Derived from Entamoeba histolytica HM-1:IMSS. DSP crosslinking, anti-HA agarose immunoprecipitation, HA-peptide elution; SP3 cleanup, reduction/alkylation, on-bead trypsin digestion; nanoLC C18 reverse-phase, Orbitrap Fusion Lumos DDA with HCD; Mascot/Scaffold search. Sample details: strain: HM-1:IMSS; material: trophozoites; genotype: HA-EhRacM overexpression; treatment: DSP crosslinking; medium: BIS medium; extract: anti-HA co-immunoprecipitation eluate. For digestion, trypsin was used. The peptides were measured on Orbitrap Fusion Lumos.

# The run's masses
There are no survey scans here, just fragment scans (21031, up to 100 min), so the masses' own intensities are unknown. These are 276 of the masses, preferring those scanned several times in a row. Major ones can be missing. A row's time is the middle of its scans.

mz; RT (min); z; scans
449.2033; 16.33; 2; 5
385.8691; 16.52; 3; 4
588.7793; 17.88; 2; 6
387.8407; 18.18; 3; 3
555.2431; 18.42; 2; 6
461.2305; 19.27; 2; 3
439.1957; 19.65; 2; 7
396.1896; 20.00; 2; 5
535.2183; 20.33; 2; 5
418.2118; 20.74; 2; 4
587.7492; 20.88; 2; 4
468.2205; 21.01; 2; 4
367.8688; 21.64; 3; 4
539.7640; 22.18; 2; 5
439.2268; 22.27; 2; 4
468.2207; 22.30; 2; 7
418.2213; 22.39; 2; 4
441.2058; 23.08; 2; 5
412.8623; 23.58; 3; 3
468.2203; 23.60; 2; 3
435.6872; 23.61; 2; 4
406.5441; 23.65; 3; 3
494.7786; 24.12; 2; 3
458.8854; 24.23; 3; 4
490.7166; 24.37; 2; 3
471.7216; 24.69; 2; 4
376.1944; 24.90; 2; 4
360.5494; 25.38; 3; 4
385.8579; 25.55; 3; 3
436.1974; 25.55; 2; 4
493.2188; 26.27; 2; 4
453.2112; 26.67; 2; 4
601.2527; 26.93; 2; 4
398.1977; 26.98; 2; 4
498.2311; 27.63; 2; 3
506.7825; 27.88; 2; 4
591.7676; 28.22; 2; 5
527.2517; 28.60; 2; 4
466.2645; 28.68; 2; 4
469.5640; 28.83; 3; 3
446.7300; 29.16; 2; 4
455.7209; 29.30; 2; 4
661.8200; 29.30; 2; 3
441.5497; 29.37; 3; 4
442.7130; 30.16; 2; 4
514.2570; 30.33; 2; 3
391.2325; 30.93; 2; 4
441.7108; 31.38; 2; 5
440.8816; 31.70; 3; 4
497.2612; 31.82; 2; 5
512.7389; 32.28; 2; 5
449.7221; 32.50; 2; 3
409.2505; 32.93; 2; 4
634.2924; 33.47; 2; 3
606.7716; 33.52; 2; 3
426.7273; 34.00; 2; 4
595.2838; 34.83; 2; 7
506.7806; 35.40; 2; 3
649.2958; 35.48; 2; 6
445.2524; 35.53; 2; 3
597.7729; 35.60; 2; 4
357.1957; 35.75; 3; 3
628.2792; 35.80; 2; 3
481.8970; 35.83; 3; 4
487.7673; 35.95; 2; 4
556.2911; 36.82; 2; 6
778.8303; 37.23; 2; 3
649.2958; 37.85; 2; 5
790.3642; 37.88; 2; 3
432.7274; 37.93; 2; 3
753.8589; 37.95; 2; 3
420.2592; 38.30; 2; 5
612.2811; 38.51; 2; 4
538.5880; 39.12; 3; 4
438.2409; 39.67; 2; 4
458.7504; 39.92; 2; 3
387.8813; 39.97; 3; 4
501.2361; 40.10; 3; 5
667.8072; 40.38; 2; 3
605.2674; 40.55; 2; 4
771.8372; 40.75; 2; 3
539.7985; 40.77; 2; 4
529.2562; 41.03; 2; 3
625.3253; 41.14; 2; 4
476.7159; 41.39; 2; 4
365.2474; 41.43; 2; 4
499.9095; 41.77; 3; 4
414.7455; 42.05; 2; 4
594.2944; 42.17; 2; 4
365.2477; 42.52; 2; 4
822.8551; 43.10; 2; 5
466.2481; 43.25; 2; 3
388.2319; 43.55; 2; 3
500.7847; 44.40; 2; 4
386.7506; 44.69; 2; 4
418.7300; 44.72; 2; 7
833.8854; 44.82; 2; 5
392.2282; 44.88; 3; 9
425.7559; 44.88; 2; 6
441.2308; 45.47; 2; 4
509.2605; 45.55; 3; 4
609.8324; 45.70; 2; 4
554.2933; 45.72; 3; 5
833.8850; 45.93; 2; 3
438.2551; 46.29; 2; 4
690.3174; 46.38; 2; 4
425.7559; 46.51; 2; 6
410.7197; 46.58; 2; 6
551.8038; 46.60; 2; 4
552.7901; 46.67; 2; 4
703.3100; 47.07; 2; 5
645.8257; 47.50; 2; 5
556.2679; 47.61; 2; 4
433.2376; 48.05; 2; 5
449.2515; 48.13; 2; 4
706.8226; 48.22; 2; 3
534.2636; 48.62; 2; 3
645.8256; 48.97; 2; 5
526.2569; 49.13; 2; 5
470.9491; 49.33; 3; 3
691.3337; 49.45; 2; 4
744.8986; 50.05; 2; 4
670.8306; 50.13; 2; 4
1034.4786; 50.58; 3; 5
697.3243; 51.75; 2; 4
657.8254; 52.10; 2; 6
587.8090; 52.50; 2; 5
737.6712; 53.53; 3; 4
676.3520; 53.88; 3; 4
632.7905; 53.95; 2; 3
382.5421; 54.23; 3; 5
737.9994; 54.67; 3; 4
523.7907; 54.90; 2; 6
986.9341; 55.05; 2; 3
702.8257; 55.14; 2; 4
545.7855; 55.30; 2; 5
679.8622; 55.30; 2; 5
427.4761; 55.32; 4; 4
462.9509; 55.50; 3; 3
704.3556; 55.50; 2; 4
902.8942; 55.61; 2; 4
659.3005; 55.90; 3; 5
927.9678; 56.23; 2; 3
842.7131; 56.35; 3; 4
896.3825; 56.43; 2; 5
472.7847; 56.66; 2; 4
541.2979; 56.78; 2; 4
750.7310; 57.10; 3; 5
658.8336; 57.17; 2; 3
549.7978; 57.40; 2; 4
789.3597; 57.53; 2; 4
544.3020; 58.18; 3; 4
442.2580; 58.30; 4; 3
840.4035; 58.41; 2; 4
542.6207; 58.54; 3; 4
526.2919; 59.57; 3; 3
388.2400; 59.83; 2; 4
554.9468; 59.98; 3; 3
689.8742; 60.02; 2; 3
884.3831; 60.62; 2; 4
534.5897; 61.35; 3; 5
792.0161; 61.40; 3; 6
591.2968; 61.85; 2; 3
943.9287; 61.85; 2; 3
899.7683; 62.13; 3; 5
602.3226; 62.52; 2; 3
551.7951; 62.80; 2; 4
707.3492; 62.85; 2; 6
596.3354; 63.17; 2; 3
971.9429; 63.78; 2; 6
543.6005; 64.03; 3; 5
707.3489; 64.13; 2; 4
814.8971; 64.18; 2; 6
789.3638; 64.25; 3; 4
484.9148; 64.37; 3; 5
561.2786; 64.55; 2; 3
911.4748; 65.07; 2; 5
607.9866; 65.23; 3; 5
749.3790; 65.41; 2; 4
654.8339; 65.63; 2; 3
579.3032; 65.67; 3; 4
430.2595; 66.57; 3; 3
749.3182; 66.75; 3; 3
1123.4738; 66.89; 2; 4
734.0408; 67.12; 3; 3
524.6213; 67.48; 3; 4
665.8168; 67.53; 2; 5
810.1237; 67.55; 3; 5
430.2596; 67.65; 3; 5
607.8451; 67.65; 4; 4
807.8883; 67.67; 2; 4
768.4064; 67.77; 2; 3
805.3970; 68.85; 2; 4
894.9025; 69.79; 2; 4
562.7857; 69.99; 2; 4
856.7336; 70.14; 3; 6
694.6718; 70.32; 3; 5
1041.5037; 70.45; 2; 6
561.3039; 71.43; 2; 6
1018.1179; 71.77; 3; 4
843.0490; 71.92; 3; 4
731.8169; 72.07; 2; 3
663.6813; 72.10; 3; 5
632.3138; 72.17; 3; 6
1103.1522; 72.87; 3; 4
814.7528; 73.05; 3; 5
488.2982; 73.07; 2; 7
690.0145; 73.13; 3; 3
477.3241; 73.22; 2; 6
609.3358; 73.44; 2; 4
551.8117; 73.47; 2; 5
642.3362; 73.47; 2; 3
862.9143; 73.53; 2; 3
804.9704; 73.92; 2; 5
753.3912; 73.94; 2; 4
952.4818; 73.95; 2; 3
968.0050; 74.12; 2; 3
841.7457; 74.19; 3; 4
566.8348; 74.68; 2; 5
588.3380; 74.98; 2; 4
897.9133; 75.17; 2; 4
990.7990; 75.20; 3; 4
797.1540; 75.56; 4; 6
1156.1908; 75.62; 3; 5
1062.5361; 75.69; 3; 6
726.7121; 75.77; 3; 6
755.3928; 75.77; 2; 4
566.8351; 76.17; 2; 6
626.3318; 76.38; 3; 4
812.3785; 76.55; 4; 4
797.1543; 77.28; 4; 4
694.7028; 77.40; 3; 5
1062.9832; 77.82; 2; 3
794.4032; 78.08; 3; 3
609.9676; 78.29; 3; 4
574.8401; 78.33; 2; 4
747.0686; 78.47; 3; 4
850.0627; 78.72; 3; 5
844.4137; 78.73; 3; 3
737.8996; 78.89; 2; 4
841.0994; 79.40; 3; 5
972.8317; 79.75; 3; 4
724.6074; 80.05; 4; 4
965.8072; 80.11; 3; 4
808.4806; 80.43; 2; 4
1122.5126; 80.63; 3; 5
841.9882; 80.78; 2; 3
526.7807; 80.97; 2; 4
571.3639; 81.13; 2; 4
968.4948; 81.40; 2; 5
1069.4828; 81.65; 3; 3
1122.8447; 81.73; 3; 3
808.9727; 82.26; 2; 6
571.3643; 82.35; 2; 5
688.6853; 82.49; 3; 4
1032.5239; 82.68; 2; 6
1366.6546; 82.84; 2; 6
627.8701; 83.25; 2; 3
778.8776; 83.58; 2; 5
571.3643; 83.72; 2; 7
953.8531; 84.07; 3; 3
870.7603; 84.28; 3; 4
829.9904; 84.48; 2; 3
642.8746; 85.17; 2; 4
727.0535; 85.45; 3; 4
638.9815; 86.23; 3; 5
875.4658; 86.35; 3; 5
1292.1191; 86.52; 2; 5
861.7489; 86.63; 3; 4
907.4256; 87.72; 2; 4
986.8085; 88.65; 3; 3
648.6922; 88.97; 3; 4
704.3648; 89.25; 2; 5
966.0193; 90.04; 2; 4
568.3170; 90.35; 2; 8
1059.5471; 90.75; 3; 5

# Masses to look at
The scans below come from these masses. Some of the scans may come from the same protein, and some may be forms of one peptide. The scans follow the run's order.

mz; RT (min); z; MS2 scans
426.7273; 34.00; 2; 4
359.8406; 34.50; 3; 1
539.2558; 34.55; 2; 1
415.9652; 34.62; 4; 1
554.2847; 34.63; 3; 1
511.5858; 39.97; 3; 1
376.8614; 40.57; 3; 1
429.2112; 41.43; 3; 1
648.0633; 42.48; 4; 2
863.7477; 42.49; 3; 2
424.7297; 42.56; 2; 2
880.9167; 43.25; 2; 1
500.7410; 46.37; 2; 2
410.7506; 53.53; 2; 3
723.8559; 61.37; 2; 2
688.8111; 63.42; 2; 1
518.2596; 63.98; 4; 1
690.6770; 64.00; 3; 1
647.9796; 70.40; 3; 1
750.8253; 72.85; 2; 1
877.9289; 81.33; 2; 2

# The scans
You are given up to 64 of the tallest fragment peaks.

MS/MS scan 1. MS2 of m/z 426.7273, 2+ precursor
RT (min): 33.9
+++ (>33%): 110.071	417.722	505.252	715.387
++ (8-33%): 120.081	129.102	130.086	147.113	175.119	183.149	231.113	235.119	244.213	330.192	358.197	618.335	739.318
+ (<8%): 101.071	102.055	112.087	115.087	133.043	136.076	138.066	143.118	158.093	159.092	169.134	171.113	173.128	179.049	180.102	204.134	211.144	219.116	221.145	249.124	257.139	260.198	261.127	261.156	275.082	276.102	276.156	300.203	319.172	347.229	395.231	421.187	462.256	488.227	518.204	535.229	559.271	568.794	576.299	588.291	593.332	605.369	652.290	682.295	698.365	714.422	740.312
Best match: HPLWGSR
How sure: 0.99
Source protein: 1,4-alpha-glucan branching enzyme (EHI_106090, C4M384)
Labelled peaks: {"y1+": 175.119, "y3+": 319.172, "y4+": 505.252, "y5+": 618.335, "y6+": 715.387, "y6++": 358.197, "b2+": 235.119, "y1-NH3+": 158.093, "y4-NH3+": 488.227, "y6-NH3+": 698.365, "b3-H2O+": 330.192, "prec-H2O++": 417.722, "PL-CO internal": 183.149, "PL internal": 211.144, "H immonium": 110.071, "R-NH3 immonium": 112.087, "W immonium": 159.092}

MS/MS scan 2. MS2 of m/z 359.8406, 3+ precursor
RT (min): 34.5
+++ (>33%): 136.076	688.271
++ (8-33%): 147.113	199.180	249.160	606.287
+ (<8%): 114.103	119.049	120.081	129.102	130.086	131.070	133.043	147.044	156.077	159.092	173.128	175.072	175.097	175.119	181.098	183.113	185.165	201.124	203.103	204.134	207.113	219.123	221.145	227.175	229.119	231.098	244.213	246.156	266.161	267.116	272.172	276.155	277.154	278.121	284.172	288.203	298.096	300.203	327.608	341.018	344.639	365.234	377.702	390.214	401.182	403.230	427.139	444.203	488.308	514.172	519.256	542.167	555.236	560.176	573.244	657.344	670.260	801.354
Best match: YLIDEC[+57.0215]HK
How sure: 0.99
Source protein: 1,4-alpha-glucan branching enzyme (EHI_106090, C4M384)
Labelled peaks: {"y1+": 147.113, "y2+": 284.172, "y3+": 444.203, "y4+": 573.244, "y5+": 688.271, "y5++": 344.639, "y6+": 801.354, "y6++": 401.182, "b2+": 277.154, "y1-H2O+": 129.102, "y1-NH3+": 130.086, "y2-H2O+": 266.161, "y4-H2O+": 555.236, "y4-H2O++": 278.121, "y5-H2O+": 670.260, "a2+": 249.160, "LI-CO internal": 199.180, "ID-CO internal": 201.124, "LI internal": 227.175, "ID internal": 229.119, "C[+57.0215]H internal": 298.096, "EC[+57.0215]H internal": 427.139, "DEC[+57.0215]H internal": 542.167, "C(cam) immonium": 133.043, "Y immonium": 136.076}

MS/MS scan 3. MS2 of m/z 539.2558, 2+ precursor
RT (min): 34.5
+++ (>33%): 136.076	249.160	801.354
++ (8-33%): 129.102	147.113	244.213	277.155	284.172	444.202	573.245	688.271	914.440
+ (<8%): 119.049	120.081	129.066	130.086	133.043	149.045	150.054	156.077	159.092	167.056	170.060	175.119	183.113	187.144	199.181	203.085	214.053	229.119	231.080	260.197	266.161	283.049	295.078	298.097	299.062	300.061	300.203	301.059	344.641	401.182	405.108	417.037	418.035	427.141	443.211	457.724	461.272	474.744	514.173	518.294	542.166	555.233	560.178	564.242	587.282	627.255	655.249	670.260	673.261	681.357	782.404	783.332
Same neutral mass as scan 2, at another charge and at about the same time. Recurring here: that scan's y1+, y2+, y3+, y4+, y5+, y5++, y6+ and y6++.
Best match: YLIDEC[+57.0215]HK
How sure: 0.99
Source protein: 1,4-alpha-glucan branching enzyme (EHI_106090, C4M384)
Labelled peaks: {"y1+": 147.113, "y2+": 284.172, "y3+": 444.202, "y4+": 573.245, "y5+": 688.271, "y5++": 344.641, "y6+": 801.354, "y6++": 401.182, "y7+": 914.440, "y7++": 457.724, "b2+": 277.155, "y1-H2O+": 129.102, "y1-NH3+": 130.086, "y2-H2O+": 266.161, "y4-H2O+": 555.233, "y5-H2O+": 670.260, "a2+": 249.160, "ID internal": 229.119, "C[+57.0215]H internal": 298.097, "DEC[+57.0215] internal": 405.108, "EC[+57.0215]H internal": 427.141, "DEC[+57.0215]H internal": 542.166, "C(cam) immonium": 133.043, "Y immonium": 136.076}

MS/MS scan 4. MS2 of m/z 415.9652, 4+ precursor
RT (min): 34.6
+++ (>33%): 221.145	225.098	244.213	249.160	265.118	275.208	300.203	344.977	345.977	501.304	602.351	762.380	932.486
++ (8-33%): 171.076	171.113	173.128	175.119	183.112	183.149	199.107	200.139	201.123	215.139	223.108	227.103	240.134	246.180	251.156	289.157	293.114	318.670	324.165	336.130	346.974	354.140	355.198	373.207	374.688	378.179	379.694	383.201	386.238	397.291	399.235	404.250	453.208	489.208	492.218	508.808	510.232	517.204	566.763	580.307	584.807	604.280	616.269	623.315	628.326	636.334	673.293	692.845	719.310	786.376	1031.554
Best match: IYESHVGIC[+57.0215]TPEKK
How sure: 0.99
Source protein: 1,4-alpha-glucan branching enzyme (EHI_106090, C4M384)
Labelled peaks: {"y2+": 275.208, "y3+": 404.250, "y4+": 501.304, "y4++": 251.156, "y5+": 602.351, "y6+": 762.380, "y8+": 932.486, "y9+": 1031.554, "y10++": 584.807, "y11++": 628.326, "y12++": 692.845, "b7+": 786.376, "y3-H2O+": 386.238, "a2+": 249.160, "SHV internal": 324.165, "ESH-H2O internal": 336.130, "ESH internal": 354.140, "PEK internal": 355.198, "ESHV internal": 453.208, "YESH internal": 517.204}

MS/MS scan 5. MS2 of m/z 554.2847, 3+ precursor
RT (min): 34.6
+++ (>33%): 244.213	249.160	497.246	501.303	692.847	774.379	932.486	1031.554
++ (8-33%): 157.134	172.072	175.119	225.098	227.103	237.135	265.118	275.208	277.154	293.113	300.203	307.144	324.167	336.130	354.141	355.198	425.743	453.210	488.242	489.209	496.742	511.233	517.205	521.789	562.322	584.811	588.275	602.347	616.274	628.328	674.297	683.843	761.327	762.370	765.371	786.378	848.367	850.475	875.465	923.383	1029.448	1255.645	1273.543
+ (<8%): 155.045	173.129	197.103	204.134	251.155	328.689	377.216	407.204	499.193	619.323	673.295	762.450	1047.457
The same neutral mass as scan 4, at another charge and at about the same time. Shared peaks include that scan's y4+, y4++, y5+, y8+, y9+, y10++, y11++ and y12++.
Best match: IYESHVGIC[+57.0215]TPEKK
How sure: 0.99
Source protein: 1,4-alpha-glucan branching enzyme (EHI_106090, C4M384)
Labelled peaks: {"y2+": 275.208, "y4+": 501.303, "y4++": 251.155, "y5+": 602.347, "y7+": 875.465, "y8+": 932.486, "y9+": 1031.554, "y10++": 584.811, "y11+": 1255.645, "y11++": 628.328, "y12++": 692.847, "y13++": 774.379, "b2+": 277.154, "b7+": 786.378, "y11-H2O++": 619.323, "y12-H2O++": 683.843, "y13-H2O++": 765.371, "a2+": 249.160, "SH-CO internal": 197.103, "SH internal": 225.098, "PE internal": 227.103, "HV internal": 237.135, "YE-CO internal": 265.118, "YE internal": 293.113, "SHV internal": 324.167, "ESH-H2O internal": 336.130, "ESH internal": 354.141, "PEK internal": 355.198, "ESHV internal": 453.210, "YESH internal": 517.205}

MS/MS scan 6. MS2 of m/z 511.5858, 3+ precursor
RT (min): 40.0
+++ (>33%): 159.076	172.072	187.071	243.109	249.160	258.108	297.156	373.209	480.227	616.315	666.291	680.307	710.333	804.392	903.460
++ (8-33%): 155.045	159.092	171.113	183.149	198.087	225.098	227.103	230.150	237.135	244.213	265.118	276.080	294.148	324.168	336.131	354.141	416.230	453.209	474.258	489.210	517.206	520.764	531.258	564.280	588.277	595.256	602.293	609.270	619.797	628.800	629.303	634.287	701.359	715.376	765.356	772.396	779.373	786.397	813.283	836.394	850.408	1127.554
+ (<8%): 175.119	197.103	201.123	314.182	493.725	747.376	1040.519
Compared with scan 4, this peptide measures about 128.10 Da lighter. Moved by the same mass: scan 4's y4+ to 373.209 (y3+ here), y5+ to 474.258 (y4+ here), y6+ to 634.287 (y5+ here), y8+ to 804.392 (y7+ here), y9+ to 903.460 (y8+ here).
Best match: IYESHVGIC[+57.0215]TPEK
How sure: 0.99
Source protein: 1,4-alpha-glucan branching enzyme (EHI_106090, C4M384)
Labelled peaks: {"y3+": 373.209, "y4+": 474.258, "y5+": 634.287, "y6+": 747.376, "y7+": 804.392, "y8+": 903.460, "y9+": 1040.519, "y9++": 520.764, "y10+": 1127.554, "y10++": 564.280, "y11++": 628.800, "y12++": 710.333, "b11++": 629.303, "y11-H2O++": 619.797, "a2+": 249.160, "SHV internal": 324.168, "ESH-H2O internal": 336.131, "ESH internal": 354.141, "ESHV internal": 453.209, "YESH internal": 517.206}
Looks chimeric with: GNAVAEWM[+15.9949]K, charge 2, m/z 511.24; its peaks: b2+ 172.072, b3+ 243.109, y2+ 294.148, y3+ 480.227, y4+ 609.270, y5+ 680.307, y6+ 779.373, y7+ 850.408

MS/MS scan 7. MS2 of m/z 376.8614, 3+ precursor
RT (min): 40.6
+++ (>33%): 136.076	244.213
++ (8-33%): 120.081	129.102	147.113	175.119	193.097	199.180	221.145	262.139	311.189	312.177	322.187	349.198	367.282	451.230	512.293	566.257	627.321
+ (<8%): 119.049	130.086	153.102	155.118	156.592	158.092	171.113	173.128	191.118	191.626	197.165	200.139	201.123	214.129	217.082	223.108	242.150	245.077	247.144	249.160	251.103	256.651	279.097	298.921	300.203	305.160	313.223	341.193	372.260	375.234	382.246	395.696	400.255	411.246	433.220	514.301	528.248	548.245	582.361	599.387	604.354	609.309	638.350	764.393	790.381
Best match: KIASYDEFR
How sure: 0.99
Source protein: 1,4-alpha-glucan branching enzyme (EHI_106090, C4M384)
Labelled peaks: {"y1+": 175.119, "y2+": 322.187, "y3+": 451.230, "y4+": 566.257, "b3+": 313.223, "b4+": 400.255, "y1-NH3+": 158.092, "y2-NH3+": 305.160, "y3-H2O+": 433.220, "y4-H2O+": 548.245, "b4-H2O+": 382.246, "b4-H2O++": 191.626, "a4+": 372.260, "DE-CO internal": 217.082, "SY-CO internal": 223.108, "DE internal": 245.077, "SY internal": 251.103, "YD internal": 279.097, "F immonium": 120.081, "Y immonium": 136.076}

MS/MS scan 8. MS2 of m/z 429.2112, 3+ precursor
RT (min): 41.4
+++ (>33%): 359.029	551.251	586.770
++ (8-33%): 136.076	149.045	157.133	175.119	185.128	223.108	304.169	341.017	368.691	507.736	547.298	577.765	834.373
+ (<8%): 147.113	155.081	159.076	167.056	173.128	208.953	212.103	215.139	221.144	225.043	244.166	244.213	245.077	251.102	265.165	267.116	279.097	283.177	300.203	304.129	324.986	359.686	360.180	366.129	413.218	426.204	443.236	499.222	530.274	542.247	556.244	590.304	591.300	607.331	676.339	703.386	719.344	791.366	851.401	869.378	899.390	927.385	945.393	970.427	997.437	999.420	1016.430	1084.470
Best match: IASYDEFRER
How sure: 0.99
Source protein: 1,4-alpha-glucan branching enzyme (EHI_106090, C4M384)
Labelled peaks: {"y1+": 175.119, "y4+": 607.331, "y4++": 304.169, "y5++": 368.691, "y6+": 851.401, "y6++": 426.204, "y7++": 507.736, "y8++": 551.251, "y9++": 586.770, "b2+": 185.128, "y3-NH3+": 443.236, "y4-NH3+": 590.304, "y5-NH3+": 719.344, "y5-H2O++": 359.686, "y5-NH3++": 360.180, "y6-NH3+": 834.373, "y7-NH3+": 997.437, "y7-NH3++": 499.222, "y8-NH3+": 1084.470, "y8-H2O++": 542.247, "y9-H2O++": 577.765, "a2+": 157.133, "a3+": 244.166, "AS internal": 159.076, "SY-CO internal": 223.108, "DE internal": 245.077, "SY internal": 251.102, "YD internal": 279.097, "SYD internal": 366.129, "Y immonium": 136.076}

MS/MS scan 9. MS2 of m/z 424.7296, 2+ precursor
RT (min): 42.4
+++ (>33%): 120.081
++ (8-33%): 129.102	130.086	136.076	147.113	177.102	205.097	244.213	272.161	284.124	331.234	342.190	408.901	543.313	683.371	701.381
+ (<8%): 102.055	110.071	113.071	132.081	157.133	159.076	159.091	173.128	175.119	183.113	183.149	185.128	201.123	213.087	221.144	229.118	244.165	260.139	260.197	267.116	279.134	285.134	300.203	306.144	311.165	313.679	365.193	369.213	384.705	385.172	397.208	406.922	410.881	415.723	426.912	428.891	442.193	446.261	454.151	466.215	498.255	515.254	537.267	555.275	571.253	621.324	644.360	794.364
Best match: FGTPDALK
How sure: 0.99
Source protein: 1,4-alpha-glucan branching enzyme (EHI_106090, C4M384)
Labelled peaks: {"y1+": 147.113, "y2+": 260.197, "y3+": 331.234, "y4+": 446.261, "y5+": 543.313, "y5++": 272.161, "y6+": 644.360, "y7+": 701.381, "b2+": 205.097, "b3+": 306.144, "y1-H2O+": 129.102, "y1-NH3+": 130.086, "y6-H2O++": 313.679, "y7-H2O+": 683.371, "y7-H2O++": 342.190, "b6-H2O+": 571.253, "a2+": 177.102, "prec-H2O++": 415.723, "AL-CO internal": 157.133, "GT internal": 159.076, "AL internal": 185.128, "PD internal": 213.087, "PDA internal": 284.124, "TPDA internal": 385.172, "PDAL internal": 397.208, "F immonium": 120.081}

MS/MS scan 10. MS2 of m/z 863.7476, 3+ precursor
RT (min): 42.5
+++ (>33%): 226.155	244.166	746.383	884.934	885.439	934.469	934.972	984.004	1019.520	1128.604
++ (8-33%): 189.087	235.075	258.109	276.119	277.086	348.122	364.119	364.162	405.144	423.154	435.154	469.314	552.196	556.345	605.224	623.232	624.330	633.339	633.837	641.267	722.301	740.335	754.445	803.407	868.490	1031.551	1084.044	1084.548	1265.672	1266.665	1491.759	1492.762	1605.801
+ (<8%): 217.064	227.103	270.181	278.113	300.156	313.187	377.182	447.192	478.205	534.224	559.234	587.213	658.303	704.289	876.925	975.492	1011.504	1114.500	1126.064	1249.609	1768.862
Best match: TSSM[+15.9949]EAVVYNPEHPYNPTSPKPK
How sure: 0.99
Source protein: 1,4-alpha-glucan branching enzyme (EHI_106090, C4M384)
Labelled peaks: {"y2+": 244.166, "y4+": 469.314, "y5+": 556.345, "y7+": 754.445, "y8+": 868.490, "y9+": 1031.551, "y10+": 1128.604, "y11+": 1265.672, "y11++": 633.339, "y13+": 1491.759, "y13++": 746.383, "y14+": 1605.801, "y14++": 803.407, "y15+": 1768.862, "y15++": 884.934, "y16++": 934.469, "y17++": 984.004, "y18++": 1019.520, "y19++": 1084.044, "b2+": 189.087, "b3+": 276.119, "b4+": 423.154, "b5+": 552.196, "b6+": 623.232, "b7+": 722.301, "y2-H2O+": 226.155, "y11-H2O++": 624.330, "y17-NH3++": 975.492, "b3-H2O+": 258.109, "b4-H2O+": 405.144, "b6-CH4SO+": 559.234, "b6-H2O+": 605.224, "b7-CH4SO+": 658.303, "b7-H2O+": 704.289, "SM[+15.9949]-H2O internal": 217.064, "PE internal": 227.103, "SM[+15.9949] internal": 235.075, "AVV internal": 270.181, "M[+15.9949]E internal": 277.086, "YN internal": 278.113, "EAV internal": 300.156, "SPK internal": 313.187, "M[+15.9949]EA internal": 348.122, "SM[+15.9949]E internal": 364.119, "PEH internal": 364.162, "VYN internal": 377.182, "SM[+15.9949]EA internal": 435.154, "M[+15.9949]EAV internal": 447.192, "NPEH internal": 478.205, "y11++ isotope": 633.837, "y15++ isotope": 885.439, "y16++ isotope": 934.972, "y19++ isotope": 1084.548, "y11+ isotope": 1266.665, "y13+ isotope": 1492.762}

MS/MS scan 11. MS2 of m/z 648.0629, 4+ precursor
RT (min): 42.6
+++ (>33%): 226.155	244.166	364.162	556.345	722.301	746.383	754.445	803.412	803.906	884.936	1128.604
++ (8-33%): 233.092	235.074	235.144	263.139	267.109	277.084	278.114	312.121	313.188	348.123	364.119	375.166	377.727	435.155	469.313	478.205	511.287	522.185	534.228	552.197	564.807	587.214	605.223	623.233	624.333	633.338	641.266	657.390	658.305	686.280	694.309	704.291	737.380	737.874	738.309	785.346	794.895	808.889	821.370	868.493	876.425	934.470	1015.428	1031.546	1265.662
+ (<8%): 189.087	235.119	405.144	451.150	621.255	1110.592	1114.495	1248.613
Same neutral mass as scan 10, at another charge and at about the same time. Recurring here: scan 10's y9+, y10+, y11+, y11++, y13++, y14++, y15++ and y16++.
Best match: TSSM[+15.9949]EAVVYNPEHPYNPTSPKPK
How sure: 0.99
Source protein: 1,4-alpha-glucan branching enzyme (EHI_106090, C4M384)
Labelled peaks: {"y2+": 244.166, "y4+": 469.313, "y5+": 556.345, "y6+": 657.390, "y7+": 754.445, "y7++": 377.727, "y8+": 868.493, "y9+": 1031.546, "y10+": 1128.604, "y10++": 564.807, "y11+": 1265.662, "y11++": 633.338, "y13++": 746.383, "y14++": 803.412, "y15++": 884.936, "y16++": 934.470, "b2+": 189.087, "b5+": 552.197, "b6+": 623.233, "b7+": 722.301, "b8+": 821.370, "y2-H2O+": 226.155, "y10-H2O+": 1110.592, "y11-H2O++": 624.333, "y13-H2O++": 737.380, "y13-NH3++": 737.874, "y14-NH3++": 794.895, "y15-NH3++": 876.425, "b4-H2O+": 405.144, "b6-H2O+": 605.223, "b7-CH4SO+": 658.305, "b7-H2O+": 704.291, "a7+": 694.309, "SM[+15.9949] internal": 235.074, "HP internal": 235.119, "VY-CO internal": 235.144, "VY internal": 263.139, "EH internal": 267.109, "M[+15.9949]E internal": 277.084, "YN internal": 278.114, "SPK internal": 313.188, "M[+15.9949]EA internal": 348.123, "SM[+15.9949]E internal": 364.119, "PEH internal": 364.162, "YNP internal": 375.166, "SM[+15.9949]EA internal": 435.155, "SSM[+15.9949]E internal": 451.150, "NPEH internal": 478.205, "PTSPK internal": 511.287}

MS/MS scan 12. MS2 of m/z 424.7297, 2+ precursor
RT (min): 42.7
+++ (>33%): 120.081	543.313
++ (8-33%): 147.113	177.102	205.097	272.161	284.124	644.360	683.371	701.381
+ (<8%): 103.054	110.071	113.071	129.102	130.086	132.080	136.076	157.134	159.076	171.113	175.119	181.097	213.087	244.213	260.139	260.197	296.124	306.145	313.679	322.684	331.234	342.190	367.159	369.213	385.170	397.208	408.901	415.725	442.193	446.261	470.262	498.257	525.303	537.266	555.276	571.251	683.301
The same precursor as scan 9 and at about the same time. Shared peaks include scan 9's y1+, y2+, y3+, y4+, y5+, y5++, y6+ and y7+.
Best match: FGTPDALK
How sure: 0.99
Source protein: 1,4-alpha-glucan branching enzyme (EHI_106090, C4M384)
Labelled peaks: {"y1+": 147.113, "y2+": 260.197, "y3+": 331.234, "y4+": 446.261, "y5+": 543.313, "y5++": 272.161, "y6+": 644.360, "y6++": 322.684, "y7+": 701.381, "b2+": 205.097, "b3+": 306.145, "y1-H2O+": 129.102, "y1-NH3+": 130.086, "y5-H2O+": 525.303, "y6-H2O++": 313.679, "y7-H2O+": 683.371, "y7-H2O++": 342.190, "b6-H2O+": 571.251, "a2+": 177.102, "prec-H2O++": 415.725, "GT internal": 159.076, "PD internal": 213.087, "PDA internal": 284.124, "TPDA internal": 385.170, "PDAL internal": 397.208, "F immonium": 120.081}

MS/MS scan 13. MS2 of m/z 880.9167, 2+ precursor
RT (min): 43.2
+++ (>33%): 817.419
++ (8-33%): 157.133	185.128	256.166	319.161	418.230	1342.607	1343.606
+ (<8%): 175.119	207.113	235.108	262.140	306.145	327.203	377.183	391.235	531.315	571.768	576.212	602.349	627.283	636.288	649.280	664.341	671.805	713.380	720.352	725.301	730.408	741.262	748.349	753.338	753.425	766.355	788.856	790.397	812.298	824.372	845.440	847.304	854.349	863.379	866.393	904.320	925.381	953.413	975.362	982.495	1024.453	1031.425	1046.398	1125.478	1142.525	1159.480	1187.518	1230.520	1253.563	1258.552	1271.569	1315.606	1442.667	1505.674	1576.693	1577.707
Best match: AIAYAEC[+57.0215]HDQALVGDK
How sure: 0.99
Source protein: 1,4-alpha-glucan branching enzyme (EHI_106090, C4M384)
Labelled peaks: {"y2+": 262.140, "y3+": 319.161, "y4+": 418.230, "y5+": 531.315, "y6+": 602.349, "y7+": 730.408, "y8+": 845.440, "y9+": 982.495, "y10+": 1142.525, "y10++": 571.768, "y11+": 1271.569, "y11++": 636.288, "y12+": 1342.607, "y12++": 671.805, "y13+": 1505.674, "y13++": 753.338, "y14+": 1576.693, "y14++": 788.856, "b2+": 185.128, "b3+": 256.166, "b9+": 1031.425, "b10+": 1159.480, "b11+": 1230.520, "b12+": 1343.606, "b13+": 1442.667, "y7-NH3+": 713.380, "y11-H2O+": 1253.563, "y11-H2O++": 627.283, "a2+": 157.133, "a12+": 1315.606, "AY-CO internal": 207.113, "AY internal": 235.108, "AYA internal": 306.145, "y14+ isotope": 1577.707}

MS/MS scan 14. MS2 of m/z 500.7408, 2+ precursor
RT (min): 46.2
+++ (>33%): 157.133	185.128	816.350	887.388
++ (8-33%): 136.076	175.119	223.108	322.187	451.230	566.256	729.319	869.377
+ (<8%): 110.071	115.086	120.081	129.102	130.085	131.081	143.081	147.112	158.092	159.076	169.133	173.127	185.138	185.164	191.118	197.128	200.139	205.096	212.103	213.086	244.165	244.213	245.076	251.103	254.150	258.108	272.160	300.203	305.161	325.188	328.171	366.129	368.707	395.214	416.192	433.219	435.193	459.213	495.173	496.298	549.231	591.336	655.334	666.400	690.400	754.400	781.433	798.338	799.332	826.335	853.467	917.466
Against scan 7, this peptide measures about 128.10 Da lighter. The peaks in common include that scan's y1+, y2+, y3+ and y4+. Moved by the same mass: scan 7's b3+ to 185.128 (b2+ here), b4+ to 272.160 (b3+ here).
Best match: IASYDEFR
How sure: 0.99
Source protein: 1,4-alpha-glucan branching enzyme (EHI_106090, C4M384)
Labelled peaks: {"y1+": 175.119, "y2+": 322.187, "y3+": 451.230, "y4+": 566.256, "y5+": 729.319, "y6+": 816.350, "y7+": 887.388, "b2+": 185.128, "b3+": 272.160, "y1-NH3+": 158.092, "y2-NH3+": 305.161, "y3-H2O+": 433.219, "y4-NH3+": 549.231, "y6-H2O+": 798.338, "y6-NH3+": 799.332, "y7-H2O+": 869.377, "y7-H2O++": 435.193, "b3-H2O+": 254.150, "a2+": 157.133, "a3+": 244.165, "AS-CO internal": 131.081, "AS internal": 159.076, "SY-CO internal": 223.108, "DE internal": 245.076, "SY internal": 251.103, "SYD internal": 366.129, "SYDE internal": 495.173, "F immonium": 120.081, "Y immonium": 136.076}

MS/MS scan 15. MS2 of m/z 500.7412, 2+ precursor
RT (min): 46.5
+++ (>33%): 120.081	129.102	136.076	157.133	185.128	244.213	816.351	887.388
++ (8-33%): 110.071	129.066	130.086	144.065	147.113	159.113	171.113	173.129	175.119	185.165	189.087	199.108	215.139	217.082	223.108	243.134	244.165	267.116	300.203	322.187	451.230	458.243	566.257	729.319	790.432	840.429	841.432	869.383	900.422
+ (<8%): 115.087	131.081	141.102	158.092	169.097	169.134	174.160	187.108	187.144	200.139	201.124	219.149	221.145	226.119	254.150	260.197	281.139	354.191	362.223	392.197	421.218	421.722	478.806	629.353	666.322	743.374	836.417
The same precursor as scan 14 and at about the same time. The peaks in common include that scan's b2+, y1+, y2+, y3+, y4+, y5+, y6+ and y7+.
Best match: IASYDEFR
How sure: 0.99
Source protein: 1,4-alpha-glucan branching enzyme (EHI_106090, C4M384)
Labelled peaks: {"y1+": 175.119, "y2+": 322.187, "y3+": 451.230, "y4+": 566.257, "y5+": 729.319, "y6+": 816.351, "y7+": 887.388, "b2+": 185.128, "y1-NH3+": 158.092, "y7-H2O+": 869.383, "b3-H2O+": 254.150, "a2+": 157.133, "a3+": 244.165, "F immonium": 120.081, "Y immonium": 136.076}

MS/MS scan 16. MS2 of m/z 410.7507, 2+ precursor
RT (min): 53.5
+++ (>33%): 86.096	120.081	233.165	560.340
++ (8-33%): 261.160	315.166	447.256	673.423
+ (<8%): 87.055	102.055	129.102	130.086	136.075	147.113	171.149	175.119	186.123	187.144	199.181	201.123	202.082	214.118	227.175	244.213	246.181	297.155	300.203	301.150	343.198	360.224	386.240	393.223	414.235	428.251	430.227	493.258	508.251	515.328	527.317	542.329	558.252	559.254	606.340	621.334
Best match: FLLSNVK
How sure: 0.99
Source protein: 1,4-alpha-glucan branching enzyme (EHI_106090, C4M384)
Labelled peaks: {"y1+": 147.113, "y2+": 246.181, "y3+": 360.224, "y4+": 447.256, "y5+": 560.340, "y6+": 673.423, "b2+": 261.160, "y1-H2O+": 129.102, "y1-NH3+": 130.086, "y3-NH3+": 343.198, "y4-NH3+": 430.227, "y5-H2O+": 542.329, "a2+": 233.165, "NV-CO internal": 186.123, "LL-CO internal": 199.181, "LS internal": 201.123, "SN internal": 202.082, "NV internal": 214.118, "LL internal": 227.175, "LSN-H2O internal": 297.155, "SNV internal": 301.150, "LSN internal": 315.166, "LSNV internal": 414.235, "LLSN internal": 428.251, "L/I immonium": 86.096, "N immonium": 87.055, "F immonium": 120.081}

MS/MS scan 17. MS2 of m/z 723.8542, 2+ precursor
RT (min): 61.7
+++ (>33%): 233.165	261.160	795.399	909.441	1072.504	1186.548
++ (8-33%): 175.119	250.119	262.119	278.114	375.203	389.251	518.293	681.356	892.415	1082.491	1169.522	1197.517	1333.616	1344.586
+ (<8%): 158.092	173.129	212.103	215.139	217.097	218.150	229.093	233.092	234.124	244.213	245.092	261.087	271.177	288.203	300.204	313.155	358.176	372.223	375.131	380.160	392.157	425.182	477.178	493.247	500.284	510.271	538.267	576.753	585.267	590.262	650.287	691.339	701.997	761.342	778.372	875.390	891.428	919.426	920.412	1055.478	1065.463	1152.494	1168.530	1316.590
Best match: LFNYNNYETLR
How sure: 0.99
Source protein: 1,4-alpha-glucan branching enzyme (EHI_106090, C4M384)
Labelled peaks: {"y1+": 175.119, "y2+": 288.203, "y3+": 389.251, "y4+": 518.293, "y5+": 681.356, "y6+": 795.399, "y7+": 909.441, "y8+": 1072.504, "y9+": 1186.548, "y10+": 1333.616, "b2+": 261.160, "b3+": 375.203, "b4+": 538.267, "y1-NH3+": 158.092, "y2-NH3+": 271.177, "y3-NH3+": 372.223, "y4-H2O+": 500.284, "y6-NH3+": 778.372, "y7-H2O+": 891.428, "y7-NH3+": 892.415, "y8-NH3+": 1055.478, "y9-H2O+": 1168.530, "y9-NH3+": 1169.522, "y9-NH3++": 585.267, "y10-NH3+": 1316.590, "b3-NH3+": 358.176, "a2+": 233.165, "a4+": 510.271, "TL internal": 215.139, "NN internal": 229.093, "FN-CO internal": 234.124, "NY-CO internal": 250.119, "FN internal": 262.119, "NY internal": 278.114, "NYN internal": 392.157, "FNY internal": 425.182}

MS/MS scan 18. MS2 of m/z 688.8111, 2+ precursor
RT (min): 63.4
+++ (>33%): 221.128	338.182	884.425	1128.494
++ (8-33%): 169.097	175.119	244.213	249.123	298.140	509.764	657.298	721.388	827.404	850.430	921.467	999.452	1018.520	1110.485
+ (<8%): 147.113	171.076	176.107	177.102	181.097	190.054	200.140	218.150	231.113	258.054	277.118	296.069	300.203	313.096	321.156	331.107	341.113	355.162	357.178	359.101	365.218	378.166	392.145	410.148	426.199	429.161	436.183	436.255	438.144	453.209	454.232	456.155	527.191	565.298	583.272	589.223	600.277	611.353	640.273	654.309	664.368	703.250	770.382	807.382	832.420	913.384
Best match: TFEDGGIGFDYR
How sure: 0.99
Source protein: 1,4-alpha-glucan branching enzyme (EHI_106090, C4M384)
Labelled peaks: {"y1+": 175.119, "y2+": 338.182, "y3+": 453.209, "y4+": 600.277, "y5+": 657.298, "y6+": 770.382, "y7+": 827.404, "y8+": 884.425, "y9+": 999.452, "y10+": 1128.494, "b2+": 249.123, "b3+": 378.166, "y2-NH3+": 321.156, "y3-NH3+": 436.183, "y5-NH3+": 640.273, "y10-H2O+": 1110.485, "b2-H2O+": 231.113, "b6-H2O+": 589.223, "a2+": 221.128, "FE internal": 277.118, "FED internal": 392.145}

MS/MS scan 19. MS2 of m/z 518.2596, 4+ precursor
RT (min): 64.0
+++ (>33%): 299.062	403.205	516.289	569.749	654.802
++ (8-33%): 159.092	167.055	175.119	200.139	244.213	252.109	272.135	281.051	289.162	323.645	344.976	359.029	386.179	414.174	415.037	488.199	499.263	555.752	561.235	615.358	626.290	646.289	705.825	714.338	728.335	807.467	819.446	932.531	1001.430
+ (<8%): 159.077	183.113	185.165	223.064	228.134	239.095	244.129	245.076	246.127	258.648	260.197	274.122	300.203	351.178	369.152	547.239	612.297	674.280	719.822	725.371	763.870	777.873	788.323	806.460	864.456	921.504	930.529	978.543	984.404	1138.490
Best match: KDEDWNVNHIGFVLNNR
How sure: 0.99
Source protein: 1,4-alpha-glucan branching enzyme (EHI_106090, C4M384)
Labelled peaks: {"y1+": 175.119, "y2+": 289.162, "y3+": 403.205, "y4+": 516.289, "y4++": 258.648, "y5+": 615.358, "y7+": 819.446, "y8+": 932.531, "b2+": 244.129, "b4+": 488.199, "b5+": 674.280, "b6+": 788.323, "b8+": 1001.430, "b9+": 1138.490, "b9++": 569.749, "b10++": 626.290, "b11++": 654.802, "b12++": 728.335, "b13++": 777.873, "y2-NH3+": 272.135, "y3-NH3+": 386.179, "y4-NH3+": 499.263, "b8-NH3+": 984.404, "b9-NH3++": 561.235, "b11-NH3++": 646.289, "b12-NH3++": 719.822, "LN-CO internal": 200.139, "LN internal": 228.134, "DE internal": 245.076, "NH internal": 252.109, "VNH internal": 351.178, "W immonium": 159.092}

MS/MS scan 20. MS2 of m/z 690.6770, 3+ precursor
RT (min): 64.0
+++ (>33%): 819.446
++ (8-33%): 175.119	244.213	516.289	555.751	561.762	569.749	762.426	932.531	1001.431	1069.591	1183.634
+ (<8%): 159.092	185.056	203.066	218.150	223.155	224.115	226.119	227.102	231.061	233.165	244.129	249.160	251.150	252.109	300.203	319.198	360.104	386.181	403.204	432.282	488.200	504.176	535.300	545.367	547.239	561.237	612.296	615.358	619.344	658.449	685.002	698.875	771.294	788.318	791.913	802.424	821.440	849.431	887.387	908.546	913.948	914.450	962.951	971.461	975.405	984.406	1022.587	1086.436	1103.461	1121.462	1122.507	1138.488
The same neutral mass as scan 19, in a different charge state and at about the same time. The peaks in common include scan 19's b9+, b9++, y1+, y3+, y4+, y5+, y7+ and y8+.
Best match: KDEDWNVNHIGFVLNNR
How sure: 0.99
Source protein: 1,4-alpha-glucan branching enzyme (EHI_106090, C4M384)
Labelled peaks: {"y1+": 175.119, "y3+": 403.204, "y4+": 516.289, "y5+": 615.358, "y6+": 762.426, "y7+": 819.446, "y8+": 932.531, "y9+": 1069.591, "y9++": 535.300, "y10+": 1183.634, "y12++": 698.875, "y13++": 791.913, "y14++": 849.431, "y15++": 913.948, "y16++": 971.461, "b2+": 244.129, "b4+": 488.200, "b6+": 788.318, "b7+": 887.387, "b8+": 1001.431, "b9+": 1138.488, "b9++": 569.749, "y3-NH3+": 386.181, "y7-NH3+": 802.424, "y16-NH3++": 962.951, "b2-H2O+": 226.119, "b2-NH3+": 227.102, "b6-NH3+": 771.294, "b8-NH3+": 984.406, "b9-NH3+": 1121.462, "b9-NH3++": 561.237, "prec-NH3+++": 685.002, "HI-CO internal": 223.155, "NH-CO internal": 224.115, "HI internal": 251.150, "NH internal": 252.109, "DED internal": 360.104, "W immonium": 159.092, "y15++ isotope": 914.450}

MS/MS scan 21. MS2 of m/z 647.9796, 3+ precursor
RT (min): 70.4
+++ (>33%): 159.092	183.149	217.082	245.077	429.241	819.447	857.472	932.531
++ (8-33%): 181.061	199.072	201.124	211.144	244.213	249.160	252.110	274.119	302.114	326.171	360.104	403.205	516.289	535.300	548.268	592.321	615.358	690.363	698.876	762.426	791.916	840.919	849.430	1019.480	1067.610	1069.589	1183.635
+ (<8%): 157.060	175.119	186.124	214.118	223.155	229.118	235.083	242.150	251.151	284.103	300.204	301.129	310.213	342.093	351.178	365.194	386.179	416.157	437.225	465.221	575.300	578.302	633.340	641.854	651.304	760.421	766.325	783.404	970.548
Compared with scan 20, the neutral mass is about 128.09 Da lighter. Recurring here: that scan's y7+, y8+, y9+, y9++, y10+, y12++, y13++ and y14++. Moved by the same mass: scan 20's b4+ to 360.104 (b3+ here).
Best match: DEDWNVNHIGFVLNNR
How sure: 0.99
Source protein: 1,4-alpha-glucan branching enzyme (EHI_106090, C4M384)
Labelled peaks: {"y1+": 175.119, "y3+": 403.205, "y4+": 516.289, "y5+": 615.358, "y6+": 762.426, "y7+": 819.447, "y8+": 932.531, "y9+": 1069.589, "y9++": 535.300, "y10+": 1183.635, "y10++": 592.321, "y11++": 641.854, "y12++": 698.876, "y13++": 791.916, "y14++": 849.430, "b2+": 245.077, "b3+": 360.104, "y3-NH3+": 386.179, "y11-NH3++": 633.340, "y12-NH3++": 690.363, "y13-NH3++": 783.404, "y14-NH3++": 840.919, "b3-H2O+": 342.093, "a2+": 217.082, "NV-CO internal": 186.124, "NV internal": 214.118, "HI-CO internal": 223.155, "HI internal": 251.151, "NH internal": 252.110, "DW-CO internal": 274.119, "WN internal": 301.129, "DW internal": 302.114, "VNH internal": 351.178, "NHI internal": 365.194, "DWN internal": 416.157, "NVNH internal": 465.221, "W immonium": 159.092}
Looks chimeric with: DIPIPLVSAGADK, charge 2, m/z 648.36; its peaks: b2+ 229.118, b3+ 326.171, y6+ 548.268, y8+ 760.421, y9+ 857.472, y11+ 1067.610

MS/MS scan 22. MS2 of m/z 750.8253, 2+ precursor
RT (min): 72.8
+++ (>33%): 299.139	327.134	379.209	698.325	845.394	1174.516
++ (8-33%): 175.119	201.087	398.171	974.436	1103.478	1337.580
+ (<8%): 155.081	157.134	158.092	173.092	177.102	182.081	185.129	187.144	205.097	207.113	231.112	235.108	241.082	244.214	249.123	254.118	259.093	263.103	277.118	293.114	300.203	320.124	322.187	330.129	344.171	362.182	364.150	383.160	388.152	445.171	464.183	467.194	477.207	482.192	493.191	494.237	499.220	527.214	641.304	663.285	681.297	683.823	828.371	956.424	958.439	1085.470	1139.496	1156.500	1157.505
Best match: YYAEEFGFDGFR
How sure: 0.99
Source protein: 1,4-alpha-glucan branching enzyme (EHI_106090, C4M384)
Labelled peaks: {"y1+": 175.119, "y2+": 322.187, "y3+": 379.209, "y4+": 494.237, "y5+": 641.304, "y6+": 698.325, "y7+": 845.394, "y8+": 974.436, "y9+": 1103.478, "y10+": 1174.516, "y11+": 1337.580, "b2+": 327.134, "b3+": 398.171, "b4+": 527.214, "y1-NH3+": 158.092, "y3-NH3+": 362.182, "y4-NH3+": 477.207, "y6-NH3+": 681.297, "y7-NH3+": 828.371, "y8-H2O+": 956.424, "y9-H2O+": 1085.470, "y10-H2O+": 1156.500, "a2+": 299.139, "a4+": 499.220, "AE-CO internal": 173.092, "FG-CO internal": 177.102, "AE internal": 201.087, "FG internal": 205.097, "YA-CO internal": 207.113, "YA internal": 235.108, "EE-H2O internal": 241.082, "EF-CO internal": 249.123, "EE internal": 259.093, "FD internal": 263.103, "EF internal": 277.118, "GFD internal": 320.124, "AEE internal": 330.129, "YAE internal": 364.150, "FGFD internal": 467.194, "YAEE internal": 493.191, "y10-H2O+ isotope": 1157.505}

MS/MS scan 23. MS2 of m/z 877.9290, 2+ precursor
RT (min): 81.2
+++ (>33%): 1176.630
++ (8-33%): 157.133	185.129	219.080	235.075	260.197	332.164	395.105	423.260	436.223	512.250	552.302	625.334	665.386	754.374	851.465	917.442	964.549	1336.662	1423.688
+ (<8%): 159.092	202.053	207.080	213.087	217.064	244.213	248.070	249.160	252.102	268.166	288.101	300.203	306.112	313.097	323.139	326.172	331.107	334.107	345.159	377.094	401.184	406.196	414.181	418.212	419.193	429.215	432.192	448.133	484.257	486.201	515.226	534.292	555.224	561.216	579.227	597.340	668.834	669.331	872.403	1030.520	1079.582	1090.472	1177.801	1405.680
Best match: LAM[+15.9949]SC[+57.0215]PDLWIEYLK
How sure: 0.99
Source protein: 1,4-alpha-glucan branching enzyme (EHI_106090, C4M384)
Labelled peaks: {"y2+": 260.197, "y3+": 423.260, "y4+": 552.302, "y5+": 665.386, "y6+": 851.465, "y7+": 964.549, "y8+": 1079.582, "y9+": 1176.630, "y10+": 1336.662, "y10++": 668.834, "y11+": 1423.688, "b2+": 185.129, "b3+": 332.164, "b4+": 419.193, "b5+": 579.227, "b9+": 1090.472, "y4-H2O+": 534.292, "y11-H2O+": 1405.680, "b3-CH4SO+": 268.166, "b4-H2O+": 401.184, "b5-CH4SO+": 515.226, "b5-H2O+": 561.216, "a2+": 157.133, "M[+15.9949]S-CO internal": 207.080, "PD internal": 213.087, "M[+15.9949]S-H2O internal": 217.064, "AM[+15.9949] internal": 219.080, "M[+15.9949]S internal": 235.075, "SC[+57.0215] internal": 248.070, "AM[+15.9949]S-H2O internal": 288.101, "AM[+15.9949]S internal": 306.112, "PDL internal": 326.172, "M[+15.9949]SC[+57.0215]-H2O internal": 377.094, "M[+15.9949]SC[+57.0215] internal": 395.105, "IEY internal": 406.196, "WIE internal": 429.215, "C[+57.0215]PDL internal": 486.201, "PDLW internal": 512.250, "PDLWI internal": 625.334, "PDLWIE internal": 754.374, "W immonium": 159.092, "y10++ isotope": 669.331}

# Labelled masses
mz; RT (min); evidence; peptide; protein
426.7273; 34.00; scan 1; HPLWGSR; 1,4-alpha-glucan branching enzyme (C4M384)
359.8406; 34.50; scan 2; YLIDEC[+57.0215]HK; 1,4-alpha-glucan branching enzyme (C4M384)
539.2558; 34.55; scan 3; YLIDEC[+57.0215]HK; 1,4-alpha-glucan branching enzyme (C4M384)
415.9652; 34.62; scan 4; IYESHVGIC[+57.0215]TPEKK; 1,4-alpha-glucan branching enzyme (C4M384)
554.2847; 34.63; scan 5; IYESHVGIC[+57.0215]TPEKK; 1,4-alpha-glucan branching enzyme (C4M384)
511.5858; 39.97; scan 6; IYESHVGIC[+57.0215]TPEK; 1,4-alpha-glucan branching enzyme (C4M384)
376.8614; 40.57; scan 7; KIASYDEFR; 1,4-alpha-glucan branching enzyme (C4M384)
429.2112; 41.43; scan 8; IASYDEFRER; 1,4-alpha-glucan branching enzyme (C4M384)
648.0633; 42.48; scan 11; TSSM[+15.9949]EAVVYNPEHPYNPTSPKPK; 1,4-alpha-glucan branching enzyme (C4M384)
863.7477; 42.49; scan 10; TSSM[+15.9949]EAVVYNPEHPYNPTSPKPK; 1,4-alpha-glucan branching enzyme (C4M384)
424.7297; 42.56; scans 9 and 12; FGTPDALK; 1,4-alpha-glucan branching enzyme (C4M384)
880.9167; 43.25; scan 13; AIAYAEC[+57.0215]HDQALVGDK; 1,4-alpha-glucan branching enzyme (C4M384)
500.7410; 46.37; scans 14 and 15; IASYDEFR; 1,4-alpha-glucan branching enzyme (C4M384)
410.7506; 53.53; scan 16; FLLSNVK; 1,4-alpha-glucan branching enzyme (C4M384)
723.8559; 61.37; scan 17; LFNYNNYETLR; 1,4-alpha-glucan branching enzyme (C4M384)
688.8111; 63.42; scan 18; TFEDGGIGFDYR; 1,4-alpha-glucan branching enzyme (C4M384)
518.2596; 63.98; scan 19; KDEDWNVNHIGFVLNNR; 1,4-alpha-glucan branching enzyme (C4M384)
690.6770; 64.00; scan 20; KDEDWNVNHIGFVLNNR; 1,4-alpha-glucan branching enzyme (C4M384)
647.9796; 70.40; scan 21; DEDWNVNHIGFVLNNR; 1,4-alpha-glucan branching enzyme (C4M384)
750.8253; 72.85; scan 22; YYAEEFGFDGFR; 1,4-alpha-glucan branching enzyme (C4M384)
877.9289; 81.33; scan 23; LAM[+15.9949]SC[+57.0215]PDLWIEYLK; 1,4-alpha-glucan branching enzyme (C4M384)

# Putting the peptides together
- Scans 1, 2, 3, 4, 5, 6, 7, 8, 9, 10, 11, 12, 13, 14, 15, 16, 17, 18, 19, 20, 21, 22 and 23: 17 peptides of 1,4-alpha-glucan branching enzyme (EHI_106090, C4M384). These scans cover residues 153-175, 182-205, 246-261, 302-338, 405-430, 433-449 and 455-470 of its 680 residues.